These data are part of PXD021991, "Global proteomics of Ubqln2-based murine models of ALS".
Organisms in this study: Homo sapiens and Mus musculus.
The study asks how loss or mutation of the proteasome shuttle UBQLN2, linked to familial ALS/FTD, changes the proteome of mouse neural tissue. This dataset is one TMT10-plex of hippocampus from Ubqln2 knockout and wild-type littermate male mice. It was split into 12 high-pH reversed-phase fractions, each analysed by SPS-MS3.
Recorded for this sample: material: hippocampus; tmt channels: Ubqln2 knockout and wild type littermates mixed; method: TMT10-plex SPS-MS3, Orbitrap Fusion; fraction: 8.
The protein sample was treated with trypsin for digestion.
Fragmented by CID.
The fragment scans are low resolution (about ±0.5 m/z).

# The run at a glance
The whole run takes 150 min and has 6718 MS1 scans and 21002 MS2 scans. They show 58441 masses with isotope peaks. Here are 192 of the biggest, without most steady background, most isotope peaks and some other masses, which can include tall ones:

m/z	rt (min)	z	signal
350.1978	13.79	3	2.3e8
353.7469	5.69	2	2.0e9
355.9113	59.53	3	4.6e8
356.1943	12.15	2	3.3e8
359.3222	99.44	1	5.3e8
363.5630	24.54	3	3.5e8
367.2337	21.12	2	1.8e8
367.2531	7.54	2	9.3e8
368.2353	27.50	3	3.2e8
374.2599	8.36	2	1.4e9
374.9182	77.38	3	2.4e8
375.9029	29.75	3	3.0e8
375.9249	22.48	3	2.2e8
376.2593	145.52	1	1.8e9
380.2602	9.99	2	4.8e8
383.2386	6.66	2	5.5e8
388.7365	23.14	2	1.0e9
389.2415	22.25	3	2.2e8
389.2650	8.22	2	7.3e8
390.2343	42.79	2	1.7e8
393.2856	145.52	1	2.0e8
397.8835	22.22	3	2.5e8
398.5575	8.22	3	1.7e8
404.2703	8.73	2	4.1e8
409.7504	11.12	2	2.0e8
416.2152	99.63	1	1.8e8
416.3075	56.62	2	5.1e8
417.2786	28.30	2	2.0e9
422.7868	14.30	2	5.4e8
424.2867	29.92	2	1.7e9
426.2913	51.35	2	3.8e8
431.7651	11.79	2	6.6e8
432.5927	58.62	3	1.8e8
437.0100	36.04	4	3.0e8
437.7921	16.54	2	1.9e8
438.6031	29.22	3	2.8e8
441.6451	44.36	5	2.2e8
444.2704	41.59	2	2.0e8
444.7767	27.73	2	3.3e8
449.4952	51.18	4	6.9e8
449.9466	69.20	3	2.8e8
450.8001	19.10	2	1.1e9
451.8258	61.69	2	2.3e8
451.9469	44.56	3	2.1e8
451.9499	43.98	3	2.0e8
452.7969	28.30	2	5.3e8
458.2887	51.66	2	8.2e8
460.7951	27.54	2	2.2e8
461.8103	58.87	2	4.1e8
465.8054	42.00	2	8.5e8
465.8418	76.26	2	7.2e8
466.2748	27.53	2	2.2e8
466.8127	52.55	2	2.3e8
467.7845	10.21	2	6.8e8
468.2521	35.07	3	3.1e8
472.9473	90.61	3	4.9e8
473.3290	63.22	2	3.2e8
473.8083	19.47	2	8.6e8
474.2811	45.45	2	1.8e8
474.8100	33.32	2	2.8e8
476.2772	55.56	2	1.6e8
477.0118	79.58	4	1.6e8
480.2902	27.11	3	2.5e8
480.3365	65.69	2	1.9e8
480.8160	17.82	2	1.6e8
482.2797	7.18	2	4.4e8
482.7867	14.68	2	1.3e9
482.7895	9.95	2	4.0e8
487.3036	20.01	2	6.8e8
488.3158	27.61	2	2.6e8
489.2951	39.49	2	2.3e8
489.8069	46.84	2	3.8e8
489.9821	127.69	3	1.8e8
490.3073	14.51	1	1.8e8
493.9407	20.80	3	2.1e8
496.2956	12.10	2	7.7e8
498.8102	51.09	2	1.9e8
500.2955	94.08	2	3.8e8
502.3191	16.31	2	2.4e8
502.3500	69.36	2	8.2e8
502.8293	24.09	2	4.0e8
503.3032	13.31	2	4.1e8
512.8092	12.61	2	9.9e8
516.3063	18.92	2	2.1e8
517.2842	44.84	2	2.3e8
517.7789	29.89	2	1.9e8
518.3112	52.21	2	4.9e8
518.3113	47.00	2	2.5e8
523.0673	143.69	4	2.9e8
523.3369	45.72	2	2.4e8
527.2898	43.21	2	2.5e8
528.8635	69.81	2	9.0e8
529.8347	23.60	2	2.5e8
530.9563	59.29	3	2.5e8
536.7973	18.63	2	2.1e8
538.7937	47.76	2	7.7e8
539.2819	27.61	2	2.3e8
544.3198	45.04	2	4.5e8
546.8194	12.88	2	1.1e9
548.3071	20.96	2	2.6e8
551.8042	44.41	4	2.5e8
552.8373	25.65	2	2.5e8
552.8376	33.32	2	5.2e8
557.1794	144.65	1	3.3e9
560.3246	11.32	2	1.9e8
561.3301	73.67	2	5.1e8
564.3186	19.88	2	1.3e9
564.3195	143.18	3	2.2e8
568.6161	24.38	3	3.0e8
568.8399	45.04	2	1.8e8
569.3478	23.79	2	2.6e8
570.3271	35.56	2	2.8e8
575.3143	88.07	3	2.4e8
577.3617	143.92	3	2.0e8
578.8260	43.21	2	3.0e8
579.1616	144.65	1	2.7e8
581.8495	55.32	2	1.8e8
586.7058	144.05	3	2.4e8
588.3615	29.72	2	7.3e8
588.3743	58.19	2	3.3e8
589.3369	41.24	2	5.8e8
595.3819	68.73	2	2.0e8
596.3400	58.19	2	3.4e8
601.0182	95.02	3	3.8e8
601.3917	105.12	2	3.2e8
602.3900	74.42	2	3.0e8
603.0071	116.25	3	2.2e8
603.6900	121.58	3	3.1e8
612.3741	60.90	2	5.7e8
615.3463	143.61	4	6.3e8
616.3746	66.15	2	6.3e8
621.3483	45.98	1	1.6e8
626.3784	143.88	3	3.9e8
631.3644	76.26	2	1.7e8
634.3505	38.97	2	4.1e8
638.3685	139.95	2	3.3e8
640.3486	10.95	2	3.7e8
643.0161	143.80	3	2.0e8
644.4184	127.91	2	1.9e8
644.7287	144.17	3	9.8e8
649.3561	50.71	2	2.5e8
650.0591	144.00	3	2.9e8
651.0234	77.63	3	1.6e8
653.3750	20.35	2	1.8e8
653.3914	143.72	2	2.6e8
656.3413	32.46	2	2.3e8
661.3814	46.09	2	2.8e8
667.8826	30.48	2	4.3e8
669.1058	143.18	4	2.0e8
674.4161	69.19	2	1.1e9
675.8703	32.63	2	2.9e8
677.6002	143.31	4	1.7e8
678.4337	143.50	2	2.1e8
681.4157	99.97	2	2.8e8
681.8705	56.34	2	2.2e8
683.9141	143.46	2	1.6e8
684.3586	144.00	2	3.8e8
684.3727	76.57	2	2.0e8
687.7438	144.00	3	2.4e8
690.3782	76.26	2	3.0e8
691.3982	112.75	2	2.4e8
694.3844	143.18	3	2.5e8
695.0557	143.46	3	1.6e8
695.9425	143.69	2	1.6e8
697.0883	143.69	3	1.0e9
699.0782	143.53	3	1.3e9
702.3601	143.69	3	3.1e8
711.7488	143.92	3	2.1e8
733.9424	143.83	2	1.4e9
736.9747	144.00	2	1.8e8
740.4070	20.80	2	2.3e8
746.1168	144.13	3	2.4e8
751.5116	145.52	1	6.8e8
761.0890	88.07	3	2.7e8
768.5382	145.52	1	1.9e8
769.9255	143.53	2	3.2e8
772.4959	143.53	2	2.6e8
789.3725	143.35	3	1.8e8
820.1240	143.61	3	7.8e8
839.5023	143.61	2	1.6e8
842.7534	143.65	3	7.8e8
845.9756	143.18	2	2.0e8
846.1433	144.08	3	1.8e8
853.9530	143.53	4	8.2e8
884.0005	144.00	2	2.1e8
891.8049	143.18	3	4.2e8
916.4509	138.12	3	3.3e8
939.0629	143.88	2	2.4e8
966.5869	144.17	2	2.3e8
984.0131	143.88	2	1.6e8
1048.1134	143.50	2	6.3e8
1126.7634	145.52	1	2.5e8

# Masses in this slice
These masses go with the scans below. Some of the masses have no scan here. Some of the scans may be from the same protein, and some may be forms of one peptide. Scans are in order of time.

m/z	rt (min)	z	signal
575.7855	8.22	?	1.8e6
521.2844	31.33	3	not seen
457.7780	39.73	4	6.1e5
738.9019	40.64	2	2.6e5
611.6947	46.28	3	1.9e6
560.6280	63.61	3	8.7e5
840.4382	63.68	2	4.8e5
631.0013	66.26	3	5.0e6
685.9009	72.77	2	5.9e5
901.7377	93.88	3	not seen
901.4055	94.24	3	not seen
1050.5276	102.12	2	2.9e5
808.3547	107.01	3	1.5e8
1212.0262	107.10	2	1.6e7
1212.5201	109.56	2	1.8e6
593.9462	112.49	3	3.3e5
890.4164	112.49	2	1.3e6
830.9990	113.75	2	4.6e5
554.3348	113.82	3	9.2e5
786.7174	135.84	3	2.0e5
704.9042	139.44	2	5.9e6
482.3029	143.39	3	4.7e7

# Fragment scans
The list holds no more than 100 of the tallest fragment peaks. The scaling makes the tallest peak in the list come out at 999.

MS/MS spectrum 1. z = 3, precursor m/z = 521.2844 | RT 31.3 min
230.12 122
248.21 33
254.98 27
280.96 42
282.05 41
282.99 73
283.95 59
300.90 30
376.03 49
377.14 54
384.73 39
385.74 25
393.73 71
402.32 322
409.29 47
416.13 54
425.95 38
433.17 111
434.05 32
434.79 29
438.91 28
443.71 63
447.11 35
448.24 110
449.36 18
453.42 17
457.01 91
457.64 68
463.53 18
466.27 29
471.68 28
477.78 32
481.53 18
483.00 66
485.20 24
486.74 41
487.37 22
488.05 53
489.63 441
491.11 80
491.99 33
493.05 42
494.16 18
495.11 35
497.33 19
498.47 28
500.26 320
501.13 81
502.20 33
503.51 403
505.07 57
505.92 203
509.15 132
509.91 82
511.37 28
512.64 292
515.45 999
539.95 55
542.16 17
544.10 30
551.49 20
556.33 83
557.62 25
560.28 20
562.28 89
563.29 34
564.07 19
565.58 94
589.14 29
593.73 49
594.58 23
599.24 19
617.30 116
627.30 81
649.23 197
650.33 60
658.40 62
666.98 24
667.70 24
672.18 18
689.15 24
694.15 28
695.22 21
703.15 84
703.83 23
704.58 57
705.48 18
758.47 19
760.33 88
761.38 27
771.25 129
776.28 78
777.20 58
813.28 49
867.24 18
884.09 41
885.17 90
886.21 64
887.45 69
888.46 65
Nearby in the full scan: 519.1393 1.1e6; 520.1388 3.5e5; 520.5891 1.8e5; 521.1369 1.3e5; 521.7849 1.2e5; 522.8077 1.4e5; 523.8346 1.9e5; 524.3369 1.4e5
Leading candidate: [TMT6plex]-FAPGSSHSEGK[TMT6plex], 99%
Source protein: Leucine zipper protein 1 (Luzp1, Q8R4U7)
Ion assignments: 515.45 precursor-H2O^3, 649.23 y4, 509.15 y8^2, 433.17 y2, 448.24 b2, 565.58 b9^2, 457.01 b7^2, 562.28 y3, 556.33 b9-H2O^2, 776.28 b6, 650.33 y4 13C, 377.14 b1, 563.29 y3 13C, 434.05 y2 13C, 449.36 b2 13C

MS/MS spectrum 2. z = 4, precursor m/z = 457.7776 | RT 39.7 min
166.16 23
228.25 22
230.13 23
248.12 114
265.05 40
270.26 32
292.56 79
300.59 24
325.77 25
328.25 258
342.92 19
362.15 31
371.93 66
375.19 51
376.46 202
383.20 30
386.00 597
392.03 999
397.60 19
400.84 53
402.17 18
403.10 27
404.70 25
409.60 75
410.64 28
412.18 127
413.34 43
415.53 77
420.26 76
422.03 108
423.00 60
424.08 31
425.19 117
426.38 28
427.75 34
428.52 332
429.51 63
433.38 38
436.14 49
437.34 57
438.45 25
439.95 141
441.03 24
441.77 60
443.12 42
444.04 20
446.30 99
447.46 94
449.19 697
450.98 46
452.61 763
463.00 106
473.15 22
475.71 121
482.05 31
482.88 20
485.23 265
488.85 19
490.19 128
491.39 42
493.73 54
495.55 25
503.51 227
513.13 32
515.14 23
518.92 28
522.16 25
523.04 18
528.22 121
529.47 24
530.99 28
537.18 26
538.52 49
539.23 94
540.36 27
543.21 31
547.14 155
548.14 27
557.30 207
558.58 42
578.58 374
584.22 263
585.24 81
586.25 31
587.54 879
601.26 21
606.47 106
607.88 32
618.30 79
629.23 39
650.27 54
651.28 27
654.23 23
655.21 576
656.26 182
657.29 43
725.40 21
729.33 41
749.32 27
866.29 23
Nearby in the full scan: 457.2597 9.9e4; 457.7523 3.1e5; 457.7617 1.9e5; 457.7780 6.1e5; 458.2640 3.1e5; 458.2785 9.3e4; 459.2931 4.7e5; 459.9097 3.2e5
Leading candidate: none found

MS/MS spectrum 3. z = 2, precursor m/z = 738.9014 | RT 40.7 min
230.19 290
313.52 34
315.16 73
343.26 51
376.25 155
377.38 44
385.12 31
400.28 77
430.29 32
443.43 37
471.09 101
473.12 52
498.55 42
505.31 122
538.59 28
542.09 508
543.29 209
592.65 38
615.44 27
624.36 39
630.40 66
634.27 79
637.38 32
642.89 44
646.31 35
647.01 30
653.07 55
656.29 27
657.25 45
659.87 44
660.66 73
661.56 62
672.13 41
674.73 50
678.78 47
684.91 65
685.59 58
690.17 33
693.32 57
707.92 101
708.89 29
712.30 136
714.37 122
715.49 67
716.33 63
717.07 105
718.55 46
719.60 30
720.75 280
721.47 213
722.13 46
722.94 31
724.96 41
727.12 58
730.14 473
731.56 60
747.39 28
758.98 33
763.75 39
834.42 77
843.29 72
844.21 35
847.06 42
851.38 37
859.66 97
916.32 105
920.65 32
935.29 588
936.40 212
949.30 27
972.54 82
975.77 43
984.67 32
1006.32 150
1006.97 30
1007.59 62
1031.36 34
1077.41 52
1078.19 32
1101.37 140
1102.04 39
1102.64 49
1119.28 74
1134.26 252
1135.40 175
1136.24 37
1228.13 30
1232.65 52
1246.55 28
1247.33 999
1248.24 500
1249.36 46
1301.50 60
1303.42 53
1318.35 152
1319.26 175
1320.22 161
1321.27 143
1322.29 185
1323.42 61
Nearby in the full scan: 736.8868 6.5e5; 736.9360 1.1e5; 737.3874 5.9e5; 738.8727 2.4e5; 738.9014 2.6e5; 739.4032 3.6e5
Leading candidate: [TMT6plex]-LGAGGEEEEK[TMT6plex], 99%
Source protein: Plasma membrane calcium-transporting ATPase 1 (Atp2b1, G5E829) (or a close relative)
Ion assignments: 730.14 precursor-H2O^2, 1134.26 y9, 1135.40 y9 13C, 376.25 y1, 1006.32 y7, 1101.37 b9, 714.37 b6, 505.31 y2, 471.09 b3, 972.54 b8, 634.27 y3, 400.28 b2, 315.16 a1, 843.29 b7, 715.49 b6 13C, 1077.41 y8, 343.26 b1, 377.38 y1 13C, 844.21 b7 13C, 949.30 y6

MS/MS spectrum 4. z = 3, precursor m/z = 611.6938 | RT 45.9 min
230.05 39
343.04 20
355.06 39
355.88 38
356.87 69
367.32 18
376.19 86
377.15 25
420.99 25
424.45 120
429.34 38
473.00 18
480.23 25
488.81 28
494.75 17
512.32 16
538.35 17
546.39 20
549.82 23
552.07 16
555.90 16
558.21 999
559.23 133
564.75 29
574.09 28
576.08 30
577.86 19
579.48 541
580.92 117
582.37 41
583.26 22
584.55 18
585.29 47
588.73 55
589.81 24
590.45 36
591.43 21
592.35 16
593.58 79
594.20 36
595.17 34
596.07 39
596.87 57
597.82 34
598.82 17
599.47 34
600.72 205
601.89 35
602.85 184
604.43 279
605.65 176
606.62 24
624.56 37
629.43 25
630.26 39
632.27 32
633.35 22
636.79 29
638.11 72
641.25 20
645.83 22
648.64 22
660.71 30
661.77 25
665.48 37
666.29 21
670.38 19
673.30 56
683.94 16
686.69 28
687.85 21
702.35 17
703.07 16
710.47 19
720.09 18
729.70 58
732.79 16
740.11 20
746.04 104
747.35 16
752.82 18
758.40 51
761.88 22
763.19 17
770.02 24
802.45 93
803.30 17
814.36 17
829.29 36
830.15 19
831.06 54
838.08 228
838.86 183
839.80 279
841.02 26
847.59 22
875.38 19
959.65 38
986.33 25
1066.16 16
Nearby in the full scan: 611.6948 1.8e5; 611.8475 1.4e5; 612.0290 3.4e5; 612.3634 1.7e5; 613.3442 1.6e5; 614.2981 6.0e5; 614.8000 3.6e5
Leading candidate: [TMT6plex]-LSENPSENK[TMT6plex]K[TMT6plex], 99%
Source protein: Vacuolar protein sorting-associated protein 8 homolog (Vps8, Q0P5W1)
Ion assignments: 424.45 y3^2, 580.92 y6^2, 746.04 y9^2, 376.19 y1, 673.30 b4, 377.15 y1 13C, 986.33 b7, 847.59 y3

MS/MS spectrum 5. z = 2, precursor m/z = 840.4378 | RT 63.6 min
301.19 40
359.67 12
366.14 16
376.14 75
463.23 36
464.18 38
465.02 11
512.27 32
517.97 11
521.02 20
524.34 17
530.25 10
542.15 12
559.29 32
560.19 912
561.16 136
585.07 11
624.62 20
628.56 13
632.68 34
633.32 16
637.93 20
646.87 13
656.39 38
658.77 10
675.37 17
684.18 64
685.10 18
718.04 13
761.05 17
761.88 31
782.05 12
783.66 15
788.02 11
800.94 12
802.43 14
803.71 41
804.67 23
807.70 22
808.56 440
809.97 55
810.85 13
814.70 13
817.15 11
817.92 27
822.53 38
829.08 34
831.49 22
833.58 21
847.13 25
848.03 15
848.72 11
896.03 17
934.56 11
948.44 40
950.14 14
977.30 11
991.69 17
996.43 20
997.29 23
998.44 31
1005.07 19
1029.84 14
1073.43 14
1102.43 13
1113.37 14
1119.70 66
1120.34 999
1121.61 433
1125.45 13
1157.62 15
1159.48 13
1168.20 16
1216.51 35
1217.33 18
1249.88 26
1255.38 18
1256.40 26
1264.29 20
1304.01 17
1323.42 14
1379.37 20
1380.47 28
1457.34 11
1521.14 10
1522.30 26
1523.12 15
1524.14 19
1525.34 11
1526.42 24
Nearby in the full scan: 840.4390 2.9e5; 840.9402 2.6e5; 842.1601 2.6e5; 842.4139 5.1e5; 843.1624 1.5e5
Leading candidate: [TMT6plex]-AYGYYTGDPSK[TMT6plex], 99%
Source protein: Glutathione S-transferase 3, mitochondrial (Mgst3, Q9CPU4)
Ion assignments: 1120.34 b8, 560.19 y3, 561.16 y3 13C, 376.14 y1, 684.18 b4, 948.44 b6, 301.19 b1, 464.18 b2, 656.39 a4, 463.23 y2, 1216.51 y9, 831.49 precursor-H2O^2, 521.02 b3, 996.43 y7, 685.10 b4 13C, 465.02 b2 13C

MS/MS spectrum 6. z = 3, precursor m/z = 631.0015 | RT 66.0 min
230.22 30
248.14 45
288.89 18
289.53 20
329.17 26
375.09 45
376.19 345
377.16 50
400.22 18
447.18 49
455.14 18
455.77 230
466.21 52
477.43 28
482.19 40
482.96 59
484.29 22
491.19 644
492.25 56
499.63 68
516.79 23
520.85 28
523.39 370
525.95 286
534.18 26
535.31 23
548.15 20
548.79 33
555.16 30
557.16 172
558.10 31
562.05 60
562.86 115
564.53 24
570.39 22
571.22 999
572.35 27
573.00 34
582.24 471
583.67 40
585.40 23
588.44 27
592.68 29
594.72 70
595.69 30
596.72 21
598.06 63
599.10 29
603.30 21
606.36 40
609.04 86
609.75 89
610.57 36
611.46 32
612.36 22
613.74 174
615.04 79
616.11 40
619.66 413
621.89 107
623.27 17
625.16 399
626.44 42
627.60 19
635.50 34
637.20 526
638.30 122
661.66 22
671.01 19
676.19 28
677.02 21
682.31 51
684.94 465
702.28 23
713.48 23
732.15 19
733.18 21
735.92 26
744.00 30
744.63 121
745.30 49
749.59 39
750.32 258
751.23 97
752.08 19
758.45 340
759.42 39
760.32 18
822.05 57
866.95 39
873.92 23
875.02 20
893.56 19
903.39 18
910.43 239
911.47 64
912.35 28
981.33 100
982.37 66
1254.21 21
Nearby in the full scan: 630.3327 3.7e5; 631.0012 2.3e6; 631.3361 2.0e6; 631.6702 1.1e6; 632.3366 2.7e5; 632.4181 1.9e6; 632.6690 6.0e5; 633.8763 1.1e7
Leading candidate: [TMT6plex]-VHSENNAC[Carbamidomethyl]INFK[TMT6plex], 99%
Source protein: Cyclin-dependent kinase 14 (Cdk14, O35495)
Ion assignments: 571.22 b8^2, 491.19 y6^2 or b7^2, 637.20 y3, 684.94 b10^2, 625.16 precursor-H2O^3, 523.39 y2, 376.19 y1, 758.45 b11^2, 750.32 y4, 910.43 y5 or b6, 455.77 b6^2 or y5^2, 638.30 y3 13C, 981.33 y6 or b7, 751.23 y4 13C, 466.21 b2, 682.31 b4, 377.16 y1 13C, 329.17 b1, 713.48 y10^2, 548.15 y7^2

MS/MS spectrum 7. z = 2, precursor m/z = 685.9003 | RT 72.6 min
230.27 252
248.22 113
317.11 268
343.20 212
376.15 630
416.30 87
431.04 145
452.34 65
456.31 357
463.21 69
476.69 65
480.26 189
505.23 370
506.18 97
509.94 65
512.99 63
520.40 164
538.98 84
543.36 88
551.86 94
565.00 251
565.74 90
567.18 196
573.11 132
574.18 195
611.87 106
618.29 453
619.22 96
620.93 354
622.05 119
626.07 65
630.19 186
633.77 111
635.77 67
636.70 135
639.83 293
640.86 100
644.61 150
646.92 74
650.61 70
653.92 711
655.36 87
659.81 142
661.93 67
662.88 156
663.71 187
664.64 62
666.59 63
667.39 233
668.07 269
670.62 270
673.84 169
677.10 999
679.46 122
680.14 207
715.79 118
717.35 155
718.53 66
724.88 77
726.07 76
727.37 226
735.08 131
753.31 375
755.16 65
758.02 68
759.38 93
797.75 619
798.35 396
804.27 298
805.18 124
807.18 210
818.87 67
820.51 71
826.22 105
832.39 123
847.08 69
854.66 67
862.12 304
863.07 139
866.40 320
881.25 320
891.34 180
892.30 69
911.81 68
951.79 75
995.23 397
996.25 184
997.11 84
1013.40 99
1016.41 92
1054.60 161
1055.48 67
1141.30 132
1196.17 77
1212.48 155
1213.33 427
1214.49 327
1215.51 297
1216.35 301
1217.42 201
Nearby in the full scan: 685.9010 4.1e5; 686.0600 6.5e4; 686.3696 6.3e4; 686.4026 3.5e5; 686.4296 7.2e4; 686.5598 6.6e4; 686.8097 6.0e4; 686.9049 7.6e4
Leading candidate: [TMT6plex]-SYSSVIEK[TMT6plex], 99%
Source protein: Protein DOP1B (Dop1b, Q3UHQ6)
Ion assignments: 677.10 precursor-H2O^2, 376.15 y1, 618.29 y3, 753.31 b5, 505.23 y2, 866.40 b6, 804.27 y5, 317.11 b1, 567.18 b3, 480.26 b2, 891.34 y6, 1054.60 y7, 717.35 y4, 805.18 y5 13C, 506.18 y2 13C, 619.22 y3 13C, 892.30 y6 13C, 1055.48 y7 13C, 718.53 y4 13C

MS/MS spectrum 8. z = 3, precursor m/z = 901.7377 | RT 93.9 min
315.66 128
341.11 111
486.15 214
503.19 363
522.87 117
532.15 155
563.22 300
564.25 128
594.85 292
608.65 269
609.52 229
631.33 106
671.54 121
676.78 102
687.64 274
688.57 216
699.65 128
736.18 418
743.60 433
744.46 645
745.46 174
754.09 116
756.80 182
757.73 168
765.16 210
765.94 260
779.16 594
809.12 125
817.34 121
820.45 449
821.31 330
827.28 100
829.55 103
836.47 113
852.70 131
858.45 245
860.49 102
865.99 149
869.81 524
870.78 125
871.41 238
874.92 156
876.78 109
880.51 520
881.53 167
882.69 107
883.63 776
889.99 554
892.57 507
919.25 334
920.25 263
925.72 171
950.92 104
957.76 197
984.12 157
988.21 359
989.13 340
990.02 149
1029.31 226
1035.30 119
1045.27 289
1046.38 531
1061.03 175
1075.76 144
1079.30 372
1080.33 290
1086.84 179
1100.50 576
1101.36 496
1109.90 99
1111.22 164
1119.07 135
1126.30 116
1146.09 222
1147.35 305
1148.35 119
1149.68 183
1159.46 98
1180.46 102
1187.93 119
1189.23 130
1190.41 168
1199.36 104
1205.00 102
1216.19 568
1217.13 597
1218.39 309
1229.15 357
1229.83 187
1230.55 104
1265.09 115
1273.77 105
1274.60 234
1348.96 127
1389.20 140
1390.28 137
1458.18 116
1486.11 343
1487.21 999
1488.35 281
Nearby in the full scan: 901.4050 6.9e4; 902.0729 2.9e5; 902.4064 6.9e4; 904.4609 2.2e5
Leading candidate: [TMT6plex]-DSVVC[Carbamidomethyl]EC[Carbamidomethyl]HPGWTGPLC[Carbamidomethyl]DQEAR picked at isotope +1, 90% / [TMT6plex]-DSVVC[Carbamidomethyl]EC[Carbamidomethyl]HPGWTGPLC[Carbamidomethyl]DQ[Deamidated]EAR, 10%
Either deamidation, or the instrument picked a heavier isotope.
Source protein: Slit homolog 3 protein (Slit3, Q9WVB4)
Ion assignments (top candidate): 779.16 b11^2, 1100.50 b17^2, 1216.19 b8, 892.57 y15^2, 820.45 b12-H2O^2, 743.60 y13^2, 1079.30 b7, 503.19 y4, 988.21 y8, 1229.15 b19^2, 919.25 b6, 1080.33 b7 13C, 1045.27 y9, 608.65 b8^2, 829.55 b12^2, 676.78 b10-H2O^2

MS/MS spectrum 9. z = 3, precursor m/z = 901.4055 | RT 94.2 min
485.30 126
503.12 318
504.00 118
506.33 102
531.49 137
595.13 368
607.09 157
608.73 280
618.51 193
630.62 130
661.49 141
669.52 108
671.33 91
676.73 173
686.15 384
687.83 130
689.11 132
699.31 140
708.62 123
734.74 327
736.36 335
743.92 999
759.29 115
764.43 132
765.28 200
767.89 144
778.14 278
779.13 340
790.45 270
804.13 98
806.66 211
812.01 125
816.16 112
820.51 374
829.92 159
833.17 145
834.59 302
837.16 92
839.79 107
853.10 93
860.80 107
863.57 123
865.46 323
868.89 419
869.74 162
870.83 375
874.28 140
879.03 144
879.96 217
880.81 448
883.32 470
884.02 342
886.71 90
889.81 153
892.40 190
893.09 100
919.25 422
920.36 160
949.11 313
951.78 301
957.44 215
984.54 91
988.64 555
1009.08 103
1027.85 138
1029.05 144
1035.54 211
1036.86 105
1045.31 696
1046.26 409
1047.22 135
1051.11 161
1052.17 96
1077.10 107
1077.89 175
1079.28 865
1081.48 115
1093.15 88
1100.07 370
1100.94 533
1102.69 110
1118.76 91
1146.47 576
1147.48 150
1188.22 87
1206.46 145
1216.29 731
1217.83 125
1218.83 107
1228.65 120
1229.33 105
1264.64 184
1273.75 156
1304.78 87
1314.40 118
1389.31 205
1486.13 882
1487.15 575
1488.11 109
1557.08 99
Leading candidate: [TMT6plex]-DSVVC[Carbamidomethyl]EC[Carbamidomethyl]HPGWTGPLC[Carbamidomethyl]DQEAR, 99%
Source protein: Slit homolog 3 protein (Slit3, Q9WVB4)
Ion assignments: 743.92 y13^2, 1079.28 b7, 1216.29 b8, 1045.31 y9, 1146.47 y10, 1100.94 b17^2, 919.25 b6, 1046.26 y9 13C, 595.13 y15^3, 779.13 b11^2, 503.12 y4, 608.73 b8^2, 778.14 y6, 790.45 b5, 1389.31 y12, 892.40 y15^2, 1264.64 b20^2, 920.36 b6 13C, 1147.48 y10 13C, 874.28 y7-NH3, 504.00 y4 13C, 1036.86 y17^2

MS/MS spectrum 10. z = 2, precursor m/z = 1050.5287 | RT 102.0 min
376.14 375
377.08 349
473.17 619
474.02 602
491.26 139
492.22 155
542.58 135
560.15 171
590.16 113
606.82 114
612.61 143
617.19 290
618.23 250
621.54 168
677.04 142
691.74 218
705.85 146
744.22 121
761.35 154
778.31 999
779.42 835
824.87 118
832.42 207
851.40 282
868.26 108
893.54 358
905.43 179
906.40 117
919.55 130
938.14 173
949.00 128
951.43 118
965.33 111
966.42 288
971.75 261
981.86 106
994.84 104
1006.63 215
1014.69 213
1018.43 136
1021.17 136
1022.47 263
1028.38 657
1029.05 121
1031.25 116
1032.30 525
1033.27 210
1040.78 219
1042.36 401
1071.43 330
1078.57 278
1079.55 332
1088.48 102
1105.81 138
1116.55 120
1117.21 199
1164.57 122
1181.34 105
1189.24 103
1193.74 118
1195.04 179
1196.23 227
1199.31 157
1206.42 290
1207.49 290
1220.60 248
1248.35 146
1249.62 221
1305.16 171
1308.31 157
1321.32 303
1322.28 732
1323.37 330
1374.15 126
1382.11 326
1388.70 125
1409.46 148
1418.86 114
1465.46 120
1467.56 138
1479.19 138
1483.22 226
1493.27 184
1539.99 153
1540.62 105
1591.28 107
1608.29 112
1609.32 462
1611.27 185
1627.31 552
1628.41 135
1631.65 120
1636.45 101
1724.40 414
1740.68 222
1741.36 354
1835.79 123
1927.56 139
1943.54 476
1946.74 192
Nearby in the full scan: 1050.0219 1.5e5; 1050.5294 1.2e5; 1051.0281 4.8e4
Leading candidate: none found

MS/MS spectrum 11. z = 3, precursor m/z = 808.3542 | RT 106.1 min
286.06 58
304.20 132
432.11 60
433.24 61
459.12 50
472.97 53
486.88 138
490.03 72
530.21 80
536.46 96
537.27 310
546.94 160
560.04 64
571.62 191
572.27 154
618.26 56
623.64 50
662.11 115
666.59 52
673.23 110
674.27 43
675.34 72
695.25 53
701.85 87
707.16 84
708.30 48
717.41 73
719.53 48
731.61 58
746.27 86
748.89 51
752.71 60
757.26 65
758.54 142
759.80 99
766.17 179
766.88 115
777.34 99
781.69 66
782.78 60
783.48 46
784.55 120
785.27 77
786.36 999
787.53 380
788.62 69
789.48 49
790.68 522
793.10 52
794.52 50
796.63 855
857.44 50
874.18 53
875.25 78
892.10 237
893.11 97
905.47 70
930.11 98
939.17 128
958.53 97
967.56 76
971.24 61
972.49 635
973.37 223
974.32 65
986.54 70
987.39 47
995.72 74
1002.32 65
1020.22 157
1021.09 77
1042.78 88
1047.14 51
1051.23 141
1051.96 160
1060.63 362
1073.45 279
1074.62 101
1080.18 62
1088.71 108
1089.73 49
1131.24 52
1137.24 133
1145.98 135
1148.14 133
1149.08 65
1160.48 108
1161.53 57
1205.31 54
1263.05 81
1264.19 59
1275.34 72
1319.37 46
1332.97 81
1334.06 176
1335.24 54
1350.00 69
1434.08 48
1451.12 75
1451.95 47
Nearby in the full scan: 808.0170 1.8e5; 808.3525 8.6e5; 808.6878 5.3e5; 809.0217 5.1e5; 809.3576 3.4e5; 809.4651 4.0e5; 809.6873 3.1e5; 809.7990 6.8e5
Leading candidate: [TMT6plex]-DNLTLWTSDQQDDDGGEGNN, 99%
Source protein: 14-3-3 protein gamma (Ywhag, P61982)
Ion assignments: 786.36 b5, 972.49 b6, 787.53 b5 13C, 1060.63 b17^2, 537.27 b7^2, 1073.45 b7, 892.10 y9, 973.37 b6 13C, 766.17 b11^2, 546.94 y6, 1020.22 y10, 572.27 b3, 486.88 b6^2, 1145.98 b19^2, 1148.14 y11, 304.20 y3, 939.17 b14^2, 662.11 y7, 673.23 b4, 1160.48 b8, 1088.71 b18^2, 1074.62 b7 13C, 777.34 y8, 893.11 y9 13C, 958.53 b15-H2O^2, 1021.09 y10 13C, 490.03 y5, 1149.08 y11 13C, 433.24 y4, 1161.53 b8 13C, 874.18 y9-H2O, 459.12 b2, 674.27 b4 13C

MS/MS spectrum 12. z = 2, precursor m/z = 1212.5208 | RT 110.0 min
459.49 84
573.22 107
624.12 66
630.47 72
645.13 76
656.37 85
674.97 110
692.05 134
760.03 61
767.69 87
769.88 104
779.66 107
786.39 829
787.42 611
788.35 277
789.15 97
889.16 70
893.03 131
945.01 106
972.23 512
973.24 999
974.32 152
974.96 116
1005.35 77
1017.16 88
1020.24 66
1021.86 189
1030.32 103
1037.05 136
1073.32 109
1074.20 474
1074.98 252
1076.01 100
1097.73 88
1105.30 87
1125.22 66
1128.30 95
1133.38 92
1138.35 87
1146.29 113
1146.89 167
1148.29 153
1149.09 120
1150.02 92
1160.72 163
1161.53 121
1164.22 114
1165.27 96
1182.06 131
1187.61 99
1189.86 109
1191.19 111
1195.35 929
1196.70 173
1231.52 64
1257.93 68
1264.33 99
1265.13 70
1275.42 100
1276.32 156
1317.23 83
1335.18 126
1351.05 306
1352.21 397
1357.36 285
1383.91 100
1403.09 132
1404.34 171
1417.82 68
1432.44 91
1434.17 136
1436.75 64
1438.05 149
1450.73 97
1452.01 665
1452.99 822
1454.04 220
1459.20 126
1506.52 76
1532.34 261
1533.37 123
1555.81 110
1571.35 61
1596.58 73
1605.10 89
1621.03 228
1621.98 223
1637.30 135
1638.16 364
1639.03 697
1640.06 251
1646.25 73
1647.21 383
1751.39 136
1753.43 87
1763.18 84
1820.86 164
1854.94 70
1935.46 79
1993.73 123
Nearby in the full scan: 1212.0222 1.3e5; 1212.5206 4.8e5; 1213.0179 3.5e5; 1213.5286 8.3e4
Leading candidate: [TMT6plex]-DN[Deamidated]LTLWTSDQQDDDGGEGNN, 60% / [TMT6plex]-DNLTLWTSDQ[Deamidated]QDDDGGEGNN, 20%
The peaks do not settle the modification site.
Source protein: 14-3-3 protein gamma (Ywhag, P61982), if the peptide is right
Ion assignments (top candidate): 973.24 b6, 1074.20 b7, 1532.34 b11, 1404.34 b10, 1276.32 b9, 1148.29 y11, 974.32 b6 13C, 1434.17 y14-NH3, 1637.30 y15, 1533.37 b11 13C, 1149.09 y11 13C, 573.22 b3, 1133.38 a8, 645.13 y7-NH3, 1020.24 y10, 760.03 y8-NH3

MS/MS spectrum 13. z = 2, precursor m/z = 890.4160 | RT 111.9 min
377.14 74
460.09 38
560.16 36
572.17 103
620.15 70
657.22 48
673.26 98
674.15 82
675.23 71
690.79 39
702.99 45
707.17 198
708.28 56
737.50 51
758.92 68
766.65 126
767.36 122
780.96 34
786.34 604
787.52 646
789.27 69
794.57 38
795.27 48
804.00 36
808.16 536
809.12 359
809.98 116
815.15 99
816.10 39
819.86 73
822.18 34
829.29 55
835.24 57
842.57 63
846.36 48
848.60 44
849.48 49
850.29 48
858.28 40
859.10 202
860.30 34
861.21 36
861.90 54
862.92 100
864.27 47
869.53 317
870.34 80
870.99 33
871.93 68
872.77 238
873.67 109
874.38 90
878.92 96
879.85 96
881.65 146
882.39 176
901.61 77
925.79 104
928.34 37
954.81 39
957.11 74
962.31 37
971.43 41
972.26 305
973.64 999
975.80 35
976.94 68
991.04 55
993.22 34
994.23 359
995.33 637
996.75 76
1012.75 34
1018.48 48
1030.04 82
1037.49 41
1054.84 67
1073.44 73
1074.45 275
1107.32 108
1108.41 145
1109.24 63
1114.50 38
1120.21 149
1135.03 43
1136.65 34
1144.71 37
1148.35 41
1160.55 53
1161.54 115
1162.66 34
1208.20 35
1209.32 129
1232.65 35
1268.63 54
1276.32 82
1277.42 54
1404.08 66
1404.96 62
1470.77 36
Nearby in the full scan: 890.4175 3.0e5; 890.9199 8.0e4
Relative to scan 11, the neutral mass is about 643.22 Da lighter. Recurring here: that scan's b3, b4, b5, b6, b7 and b8. Moved by the same mass: that scan's y10 to 377.14 (y3 here).
Leading candidate: [TMT6plex]-DNLTLWTSDQQDD, 99%
Source protein: 14-3-3 protein gamma (Ywhag, P61982)
Ion assignments: 786.34 b5, 808.16 y7, 809.12 y7 13C, 994.23 y8, 972.26 b6, 707.17 y6, 1107.32 y9, 572.17 b3, 673.26 b4, 377.14 y3, 1073.44 b7, 620.15 y5, 708.28 y6 13C, 1160.55 b8

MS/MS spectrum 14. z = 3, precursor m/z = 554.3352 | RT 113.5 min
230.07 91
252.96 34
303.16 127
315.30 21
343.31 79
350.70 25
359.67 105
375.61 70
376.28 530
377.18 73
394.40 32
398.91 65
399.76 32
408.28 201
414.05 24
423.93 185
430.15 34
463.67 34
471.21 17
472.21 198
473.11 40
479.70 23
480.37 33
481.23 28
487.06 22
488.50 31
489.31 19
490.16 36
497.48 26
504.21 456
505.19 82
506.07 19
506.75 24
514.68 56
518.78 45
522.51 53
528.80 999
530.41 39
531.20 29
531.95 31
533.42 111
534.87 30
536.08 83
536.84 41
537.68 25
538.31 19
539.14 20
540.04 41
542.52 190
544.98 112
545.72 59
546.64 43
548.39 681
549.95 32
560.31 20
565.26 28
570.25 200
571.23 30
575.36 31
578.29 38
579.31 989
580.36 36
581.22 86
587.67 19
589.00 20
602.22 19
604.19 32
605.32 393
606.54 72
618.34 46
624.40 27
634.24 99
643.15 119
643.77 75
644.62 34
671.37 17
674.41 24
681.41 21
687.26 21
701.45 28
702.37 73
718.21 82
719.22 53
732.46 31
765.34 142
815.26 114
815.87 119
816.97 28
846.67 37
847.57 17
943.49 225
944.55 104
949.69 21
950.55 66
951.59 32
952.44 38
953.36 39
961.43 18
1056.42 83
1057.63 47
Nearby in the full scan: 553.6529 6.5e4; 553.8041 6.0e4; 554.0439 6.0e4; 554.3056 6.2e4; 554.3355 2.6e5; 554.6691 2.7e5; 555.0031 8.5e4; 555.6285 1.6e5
Leading candidate: [TMT6plex]-LEETIQITQK[TMT6plex], 99%
Source protein: Vacuolar protein sorting-associated protein 8 homolog (Vps8, Q0P5W1)
Ion assignments: 528.80 b7^2, 579.31 b8^2, 548.39 precursor-H2O^3, 376.28 y1, 504.21 y2, 605.32 y3, 943.49 b6, 408.28 b5^2, 570.25 b8-H2O^2, 472.21 b2 or b6^2, 423.93 y5^2, 303.16 y3^2, 643.15 b9^2, 815.26 b5, 359.67 y4^2, 944.55 b6 13C, 634.24 b9-H2O^2, 1056.42 b7, 718.21 y4, 505.19 y2 13C, 343.31 b1, 702.37 b4, 377.18 y1 13C

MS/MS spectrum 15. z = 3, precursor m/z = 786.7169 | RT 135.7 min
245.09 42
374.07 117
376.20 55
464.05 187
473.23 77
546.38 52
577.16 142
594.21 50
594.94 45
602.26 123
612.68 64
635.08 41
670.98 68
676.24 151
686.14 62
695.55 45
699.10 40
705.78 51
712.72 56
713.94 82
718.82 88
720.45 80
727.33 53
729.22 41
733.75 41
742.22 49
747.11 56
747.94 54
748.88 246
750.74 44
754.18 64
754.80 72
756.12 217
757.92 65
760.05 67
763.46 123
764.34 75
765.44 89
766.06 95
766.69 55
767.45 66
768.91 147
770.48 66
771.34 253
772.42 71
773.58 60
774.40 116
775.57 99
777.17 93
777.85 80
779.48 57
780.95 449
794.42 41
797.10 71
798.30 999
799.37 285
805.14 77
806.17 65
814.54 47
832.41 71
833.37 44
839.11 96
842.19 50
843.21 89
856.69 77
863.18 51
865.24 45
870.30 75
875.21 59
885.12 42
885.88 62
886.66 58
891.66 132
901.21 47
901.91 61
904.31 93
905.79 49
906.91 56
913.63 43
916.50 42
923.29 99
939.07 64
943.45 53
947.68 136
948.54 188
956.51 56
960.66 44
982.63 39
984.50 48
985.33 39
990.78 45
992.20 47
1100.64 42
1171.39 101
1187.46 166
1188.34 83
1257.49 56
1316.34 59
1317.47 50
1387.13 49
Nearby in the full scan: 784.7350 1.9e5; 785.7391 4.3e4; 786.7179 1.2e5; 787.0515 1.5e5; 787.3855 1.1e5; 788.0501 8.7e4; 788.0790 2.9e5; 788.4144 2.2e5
Leading candidate: [TMT6plex]-C[Carbamidomethyl]PDPVPM[Oxidation]EPSVVEVIC[Carbamidomethyl]ER, 99%
Source protein: Vacuolar protein sorting-associated protein 51 homolog (Vps51, Q3UVL4)
Ion assignments: 798.30 b5, 799.37 b5 13C, 464.05 y3, 1187.46 y10, 676.24 y5, 577.16 y4, 947.68 b15^2, 891.66 b14^2, 602.26 b3, 1171.39 b8, 777.17 b12^2, 904.31 y7, 718.82 b11-H2O^2, 1188.34 y10 13C, 594.21 y10^2

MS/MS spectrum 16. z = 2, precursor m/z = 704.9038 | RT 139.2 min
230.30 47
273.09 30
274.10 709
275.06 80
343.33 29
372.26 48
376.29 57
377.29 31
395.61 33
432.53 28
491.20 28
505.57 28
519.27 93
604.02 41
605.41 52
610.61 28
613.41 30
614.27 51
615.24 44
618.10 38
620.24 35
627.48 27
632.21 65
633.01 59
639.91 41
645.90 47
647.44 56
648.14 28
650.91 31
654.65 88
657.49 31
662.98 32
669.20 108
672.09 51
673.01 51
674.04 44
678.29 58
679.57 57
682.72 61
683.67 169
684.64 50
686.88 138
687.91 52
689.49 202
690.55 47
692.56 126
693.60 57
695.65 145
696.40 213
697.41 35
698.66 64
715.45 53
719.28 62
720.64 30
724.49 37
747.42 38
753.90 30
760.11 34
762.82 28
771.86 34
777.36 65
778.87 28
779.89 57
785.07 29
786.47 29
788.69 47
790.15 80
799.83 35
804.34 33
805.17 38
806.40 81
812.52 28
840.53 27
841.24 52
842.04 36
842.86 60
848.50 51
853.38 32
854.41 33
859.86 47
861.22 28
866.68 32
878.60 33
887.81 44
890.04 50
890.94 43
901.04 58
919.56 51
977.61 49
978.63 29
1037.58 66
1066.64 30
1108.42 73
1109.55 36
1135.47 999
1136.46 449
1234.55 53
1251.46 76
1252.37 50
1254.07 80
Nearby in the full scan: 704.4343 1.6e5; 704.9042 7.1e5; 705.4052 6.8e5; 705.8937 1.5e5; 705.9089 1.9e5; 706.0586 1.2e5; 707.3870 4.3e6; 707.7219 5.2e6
Leading candidate: [TMT6plex]-AAFLSSLTDVR, 99%
Source protein: Vacuolar protein sorting-associated protein 51 homolog (Vps51, Q3UVL4)
Ion assignments: 1135.47 b9, 274.10 y2, 1136.46 b9 13C, 695.65 precursor-H2O^2, 519.27 b3, 806.40 b6, 1108.42 y10, 1037.58 y9, 632.21 b4, 777.36 y7, 719.28 b5, 1234.55 b10, 614.27 b4-H2O, 919.56 b7, 372.26 b2, 1109.55 y10 13C, 273.09 a1, 491.20 a3

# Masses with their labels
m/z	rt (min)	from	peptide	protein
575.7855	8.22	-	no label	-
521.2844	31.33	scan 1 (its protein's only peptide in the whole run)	[TMT6plex]-FAPGSSHSEGK[TMT6plex]	Luzp1 (rests on one peptide)
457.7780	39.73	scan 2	no label	-
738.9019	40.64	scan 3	[TMT6plex]-LGAGGEEEEK[TMT6plex]	Atp2b1 (or a close relative)
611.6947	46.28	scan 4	[TMT6plex]-LSENPSENK[TMT6plex]K[TMT6plex]	Vps8
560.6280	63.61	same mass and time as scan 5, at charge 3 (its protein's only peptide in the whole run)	[TMT6plex]-AYGYYTGDPSK[TMT6plex]	Mgst3 (rests on one peptide)
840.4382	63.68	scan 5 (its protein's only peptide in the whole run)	[TMT6plex]-AYGYYTGDPSK[TMT6plex]	Mgst3 (rests on one peptide)
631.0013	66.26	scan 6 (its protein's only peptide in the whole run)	[TMT6plex]-VHSENNAC[Carbamidomethyl]INFK[TMT6plex]	Cdk14 (rests on one peptide)
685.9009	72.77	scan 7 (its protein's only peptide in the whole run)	[TMT6plex]-SYSSVIEK[TMT6plex]	Dop1b (rests on one peptide)
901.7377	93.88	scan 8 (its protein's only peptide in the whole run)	[TMT6plex]-DSVVC[Carbamidomethyl]EC[Carbamidomethyl]HPGWTGPLC[Carbamidomethyl]DQEAR picked at isotope +1	Slit3 (rests on one peptide)
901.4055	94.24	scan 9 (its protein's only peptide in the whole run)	[TMT6plex]-DSVVC[Carbamidomethyl]EC[Carbamidomethyl]HPGWTGPLC[Carbamidomethyl]DQEAR	Slit3 (rests on one peptide)
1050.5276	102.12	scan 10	no label	-
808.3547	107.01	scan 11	[TMT6plex]-DNLTLWTSDQQDDDGGEGNN	Ywhag
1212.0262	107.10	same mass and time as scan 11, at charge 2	[TMT6plex]-DNLTLWTSDQQDDDGGEGNN	Ywhag
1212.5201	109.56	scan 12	[TMT6plex]-DN[Deamidated]LTLWTSDQQDDDGGEGNN (uncertain)	Ywhag, if the peptide is right
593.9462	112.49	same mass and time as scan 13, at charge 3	[TMT6plex]-DNLTLWTSDQQDD	Ywhag
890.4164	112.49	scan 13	[TMT6plex]-DNLTLWTSDQQDD	Ywhag
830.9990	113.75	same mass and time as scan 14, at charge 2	[TMT6plex]-LEETIQITQK[TMT6plex]	Vps8
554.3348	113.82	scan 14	[TMT6plex]-LEETIQITQK[TMT6plex]	Vps8
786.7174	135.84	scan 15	[TMT6plex]-C[Carbamidomethyl]PDPVPM[Oxidation]EPSVVEVIC[Carbamidomethyl]ER	Vps51
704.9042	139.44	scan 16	[TMT6plex]-AAFLSSLTDVR	Vps51
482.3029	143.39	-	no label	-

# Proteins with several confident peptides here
- Scans 4 and 14: 2 peptides of Vacuolar protein sorting-associated protein 8 homolog (Vps8, Q0P5W1). These scans cover residues 1054-1063 and 1317-1326 of its 1427 residues.
- Scans 11 and 13: 2 peptides of 14-3-3 protein gamma (Ywhag, P61982). These scans cover residues 228-247 of its 247 residues. Scan 12 may belong here too.
- Scans 15 and 16: 2 peptides of Vacuolar protein sorting-associated protein 51 homolog (Vps51, Q3UVL4). These scans cover residues 416-426 and 764-781 of its 782 residues.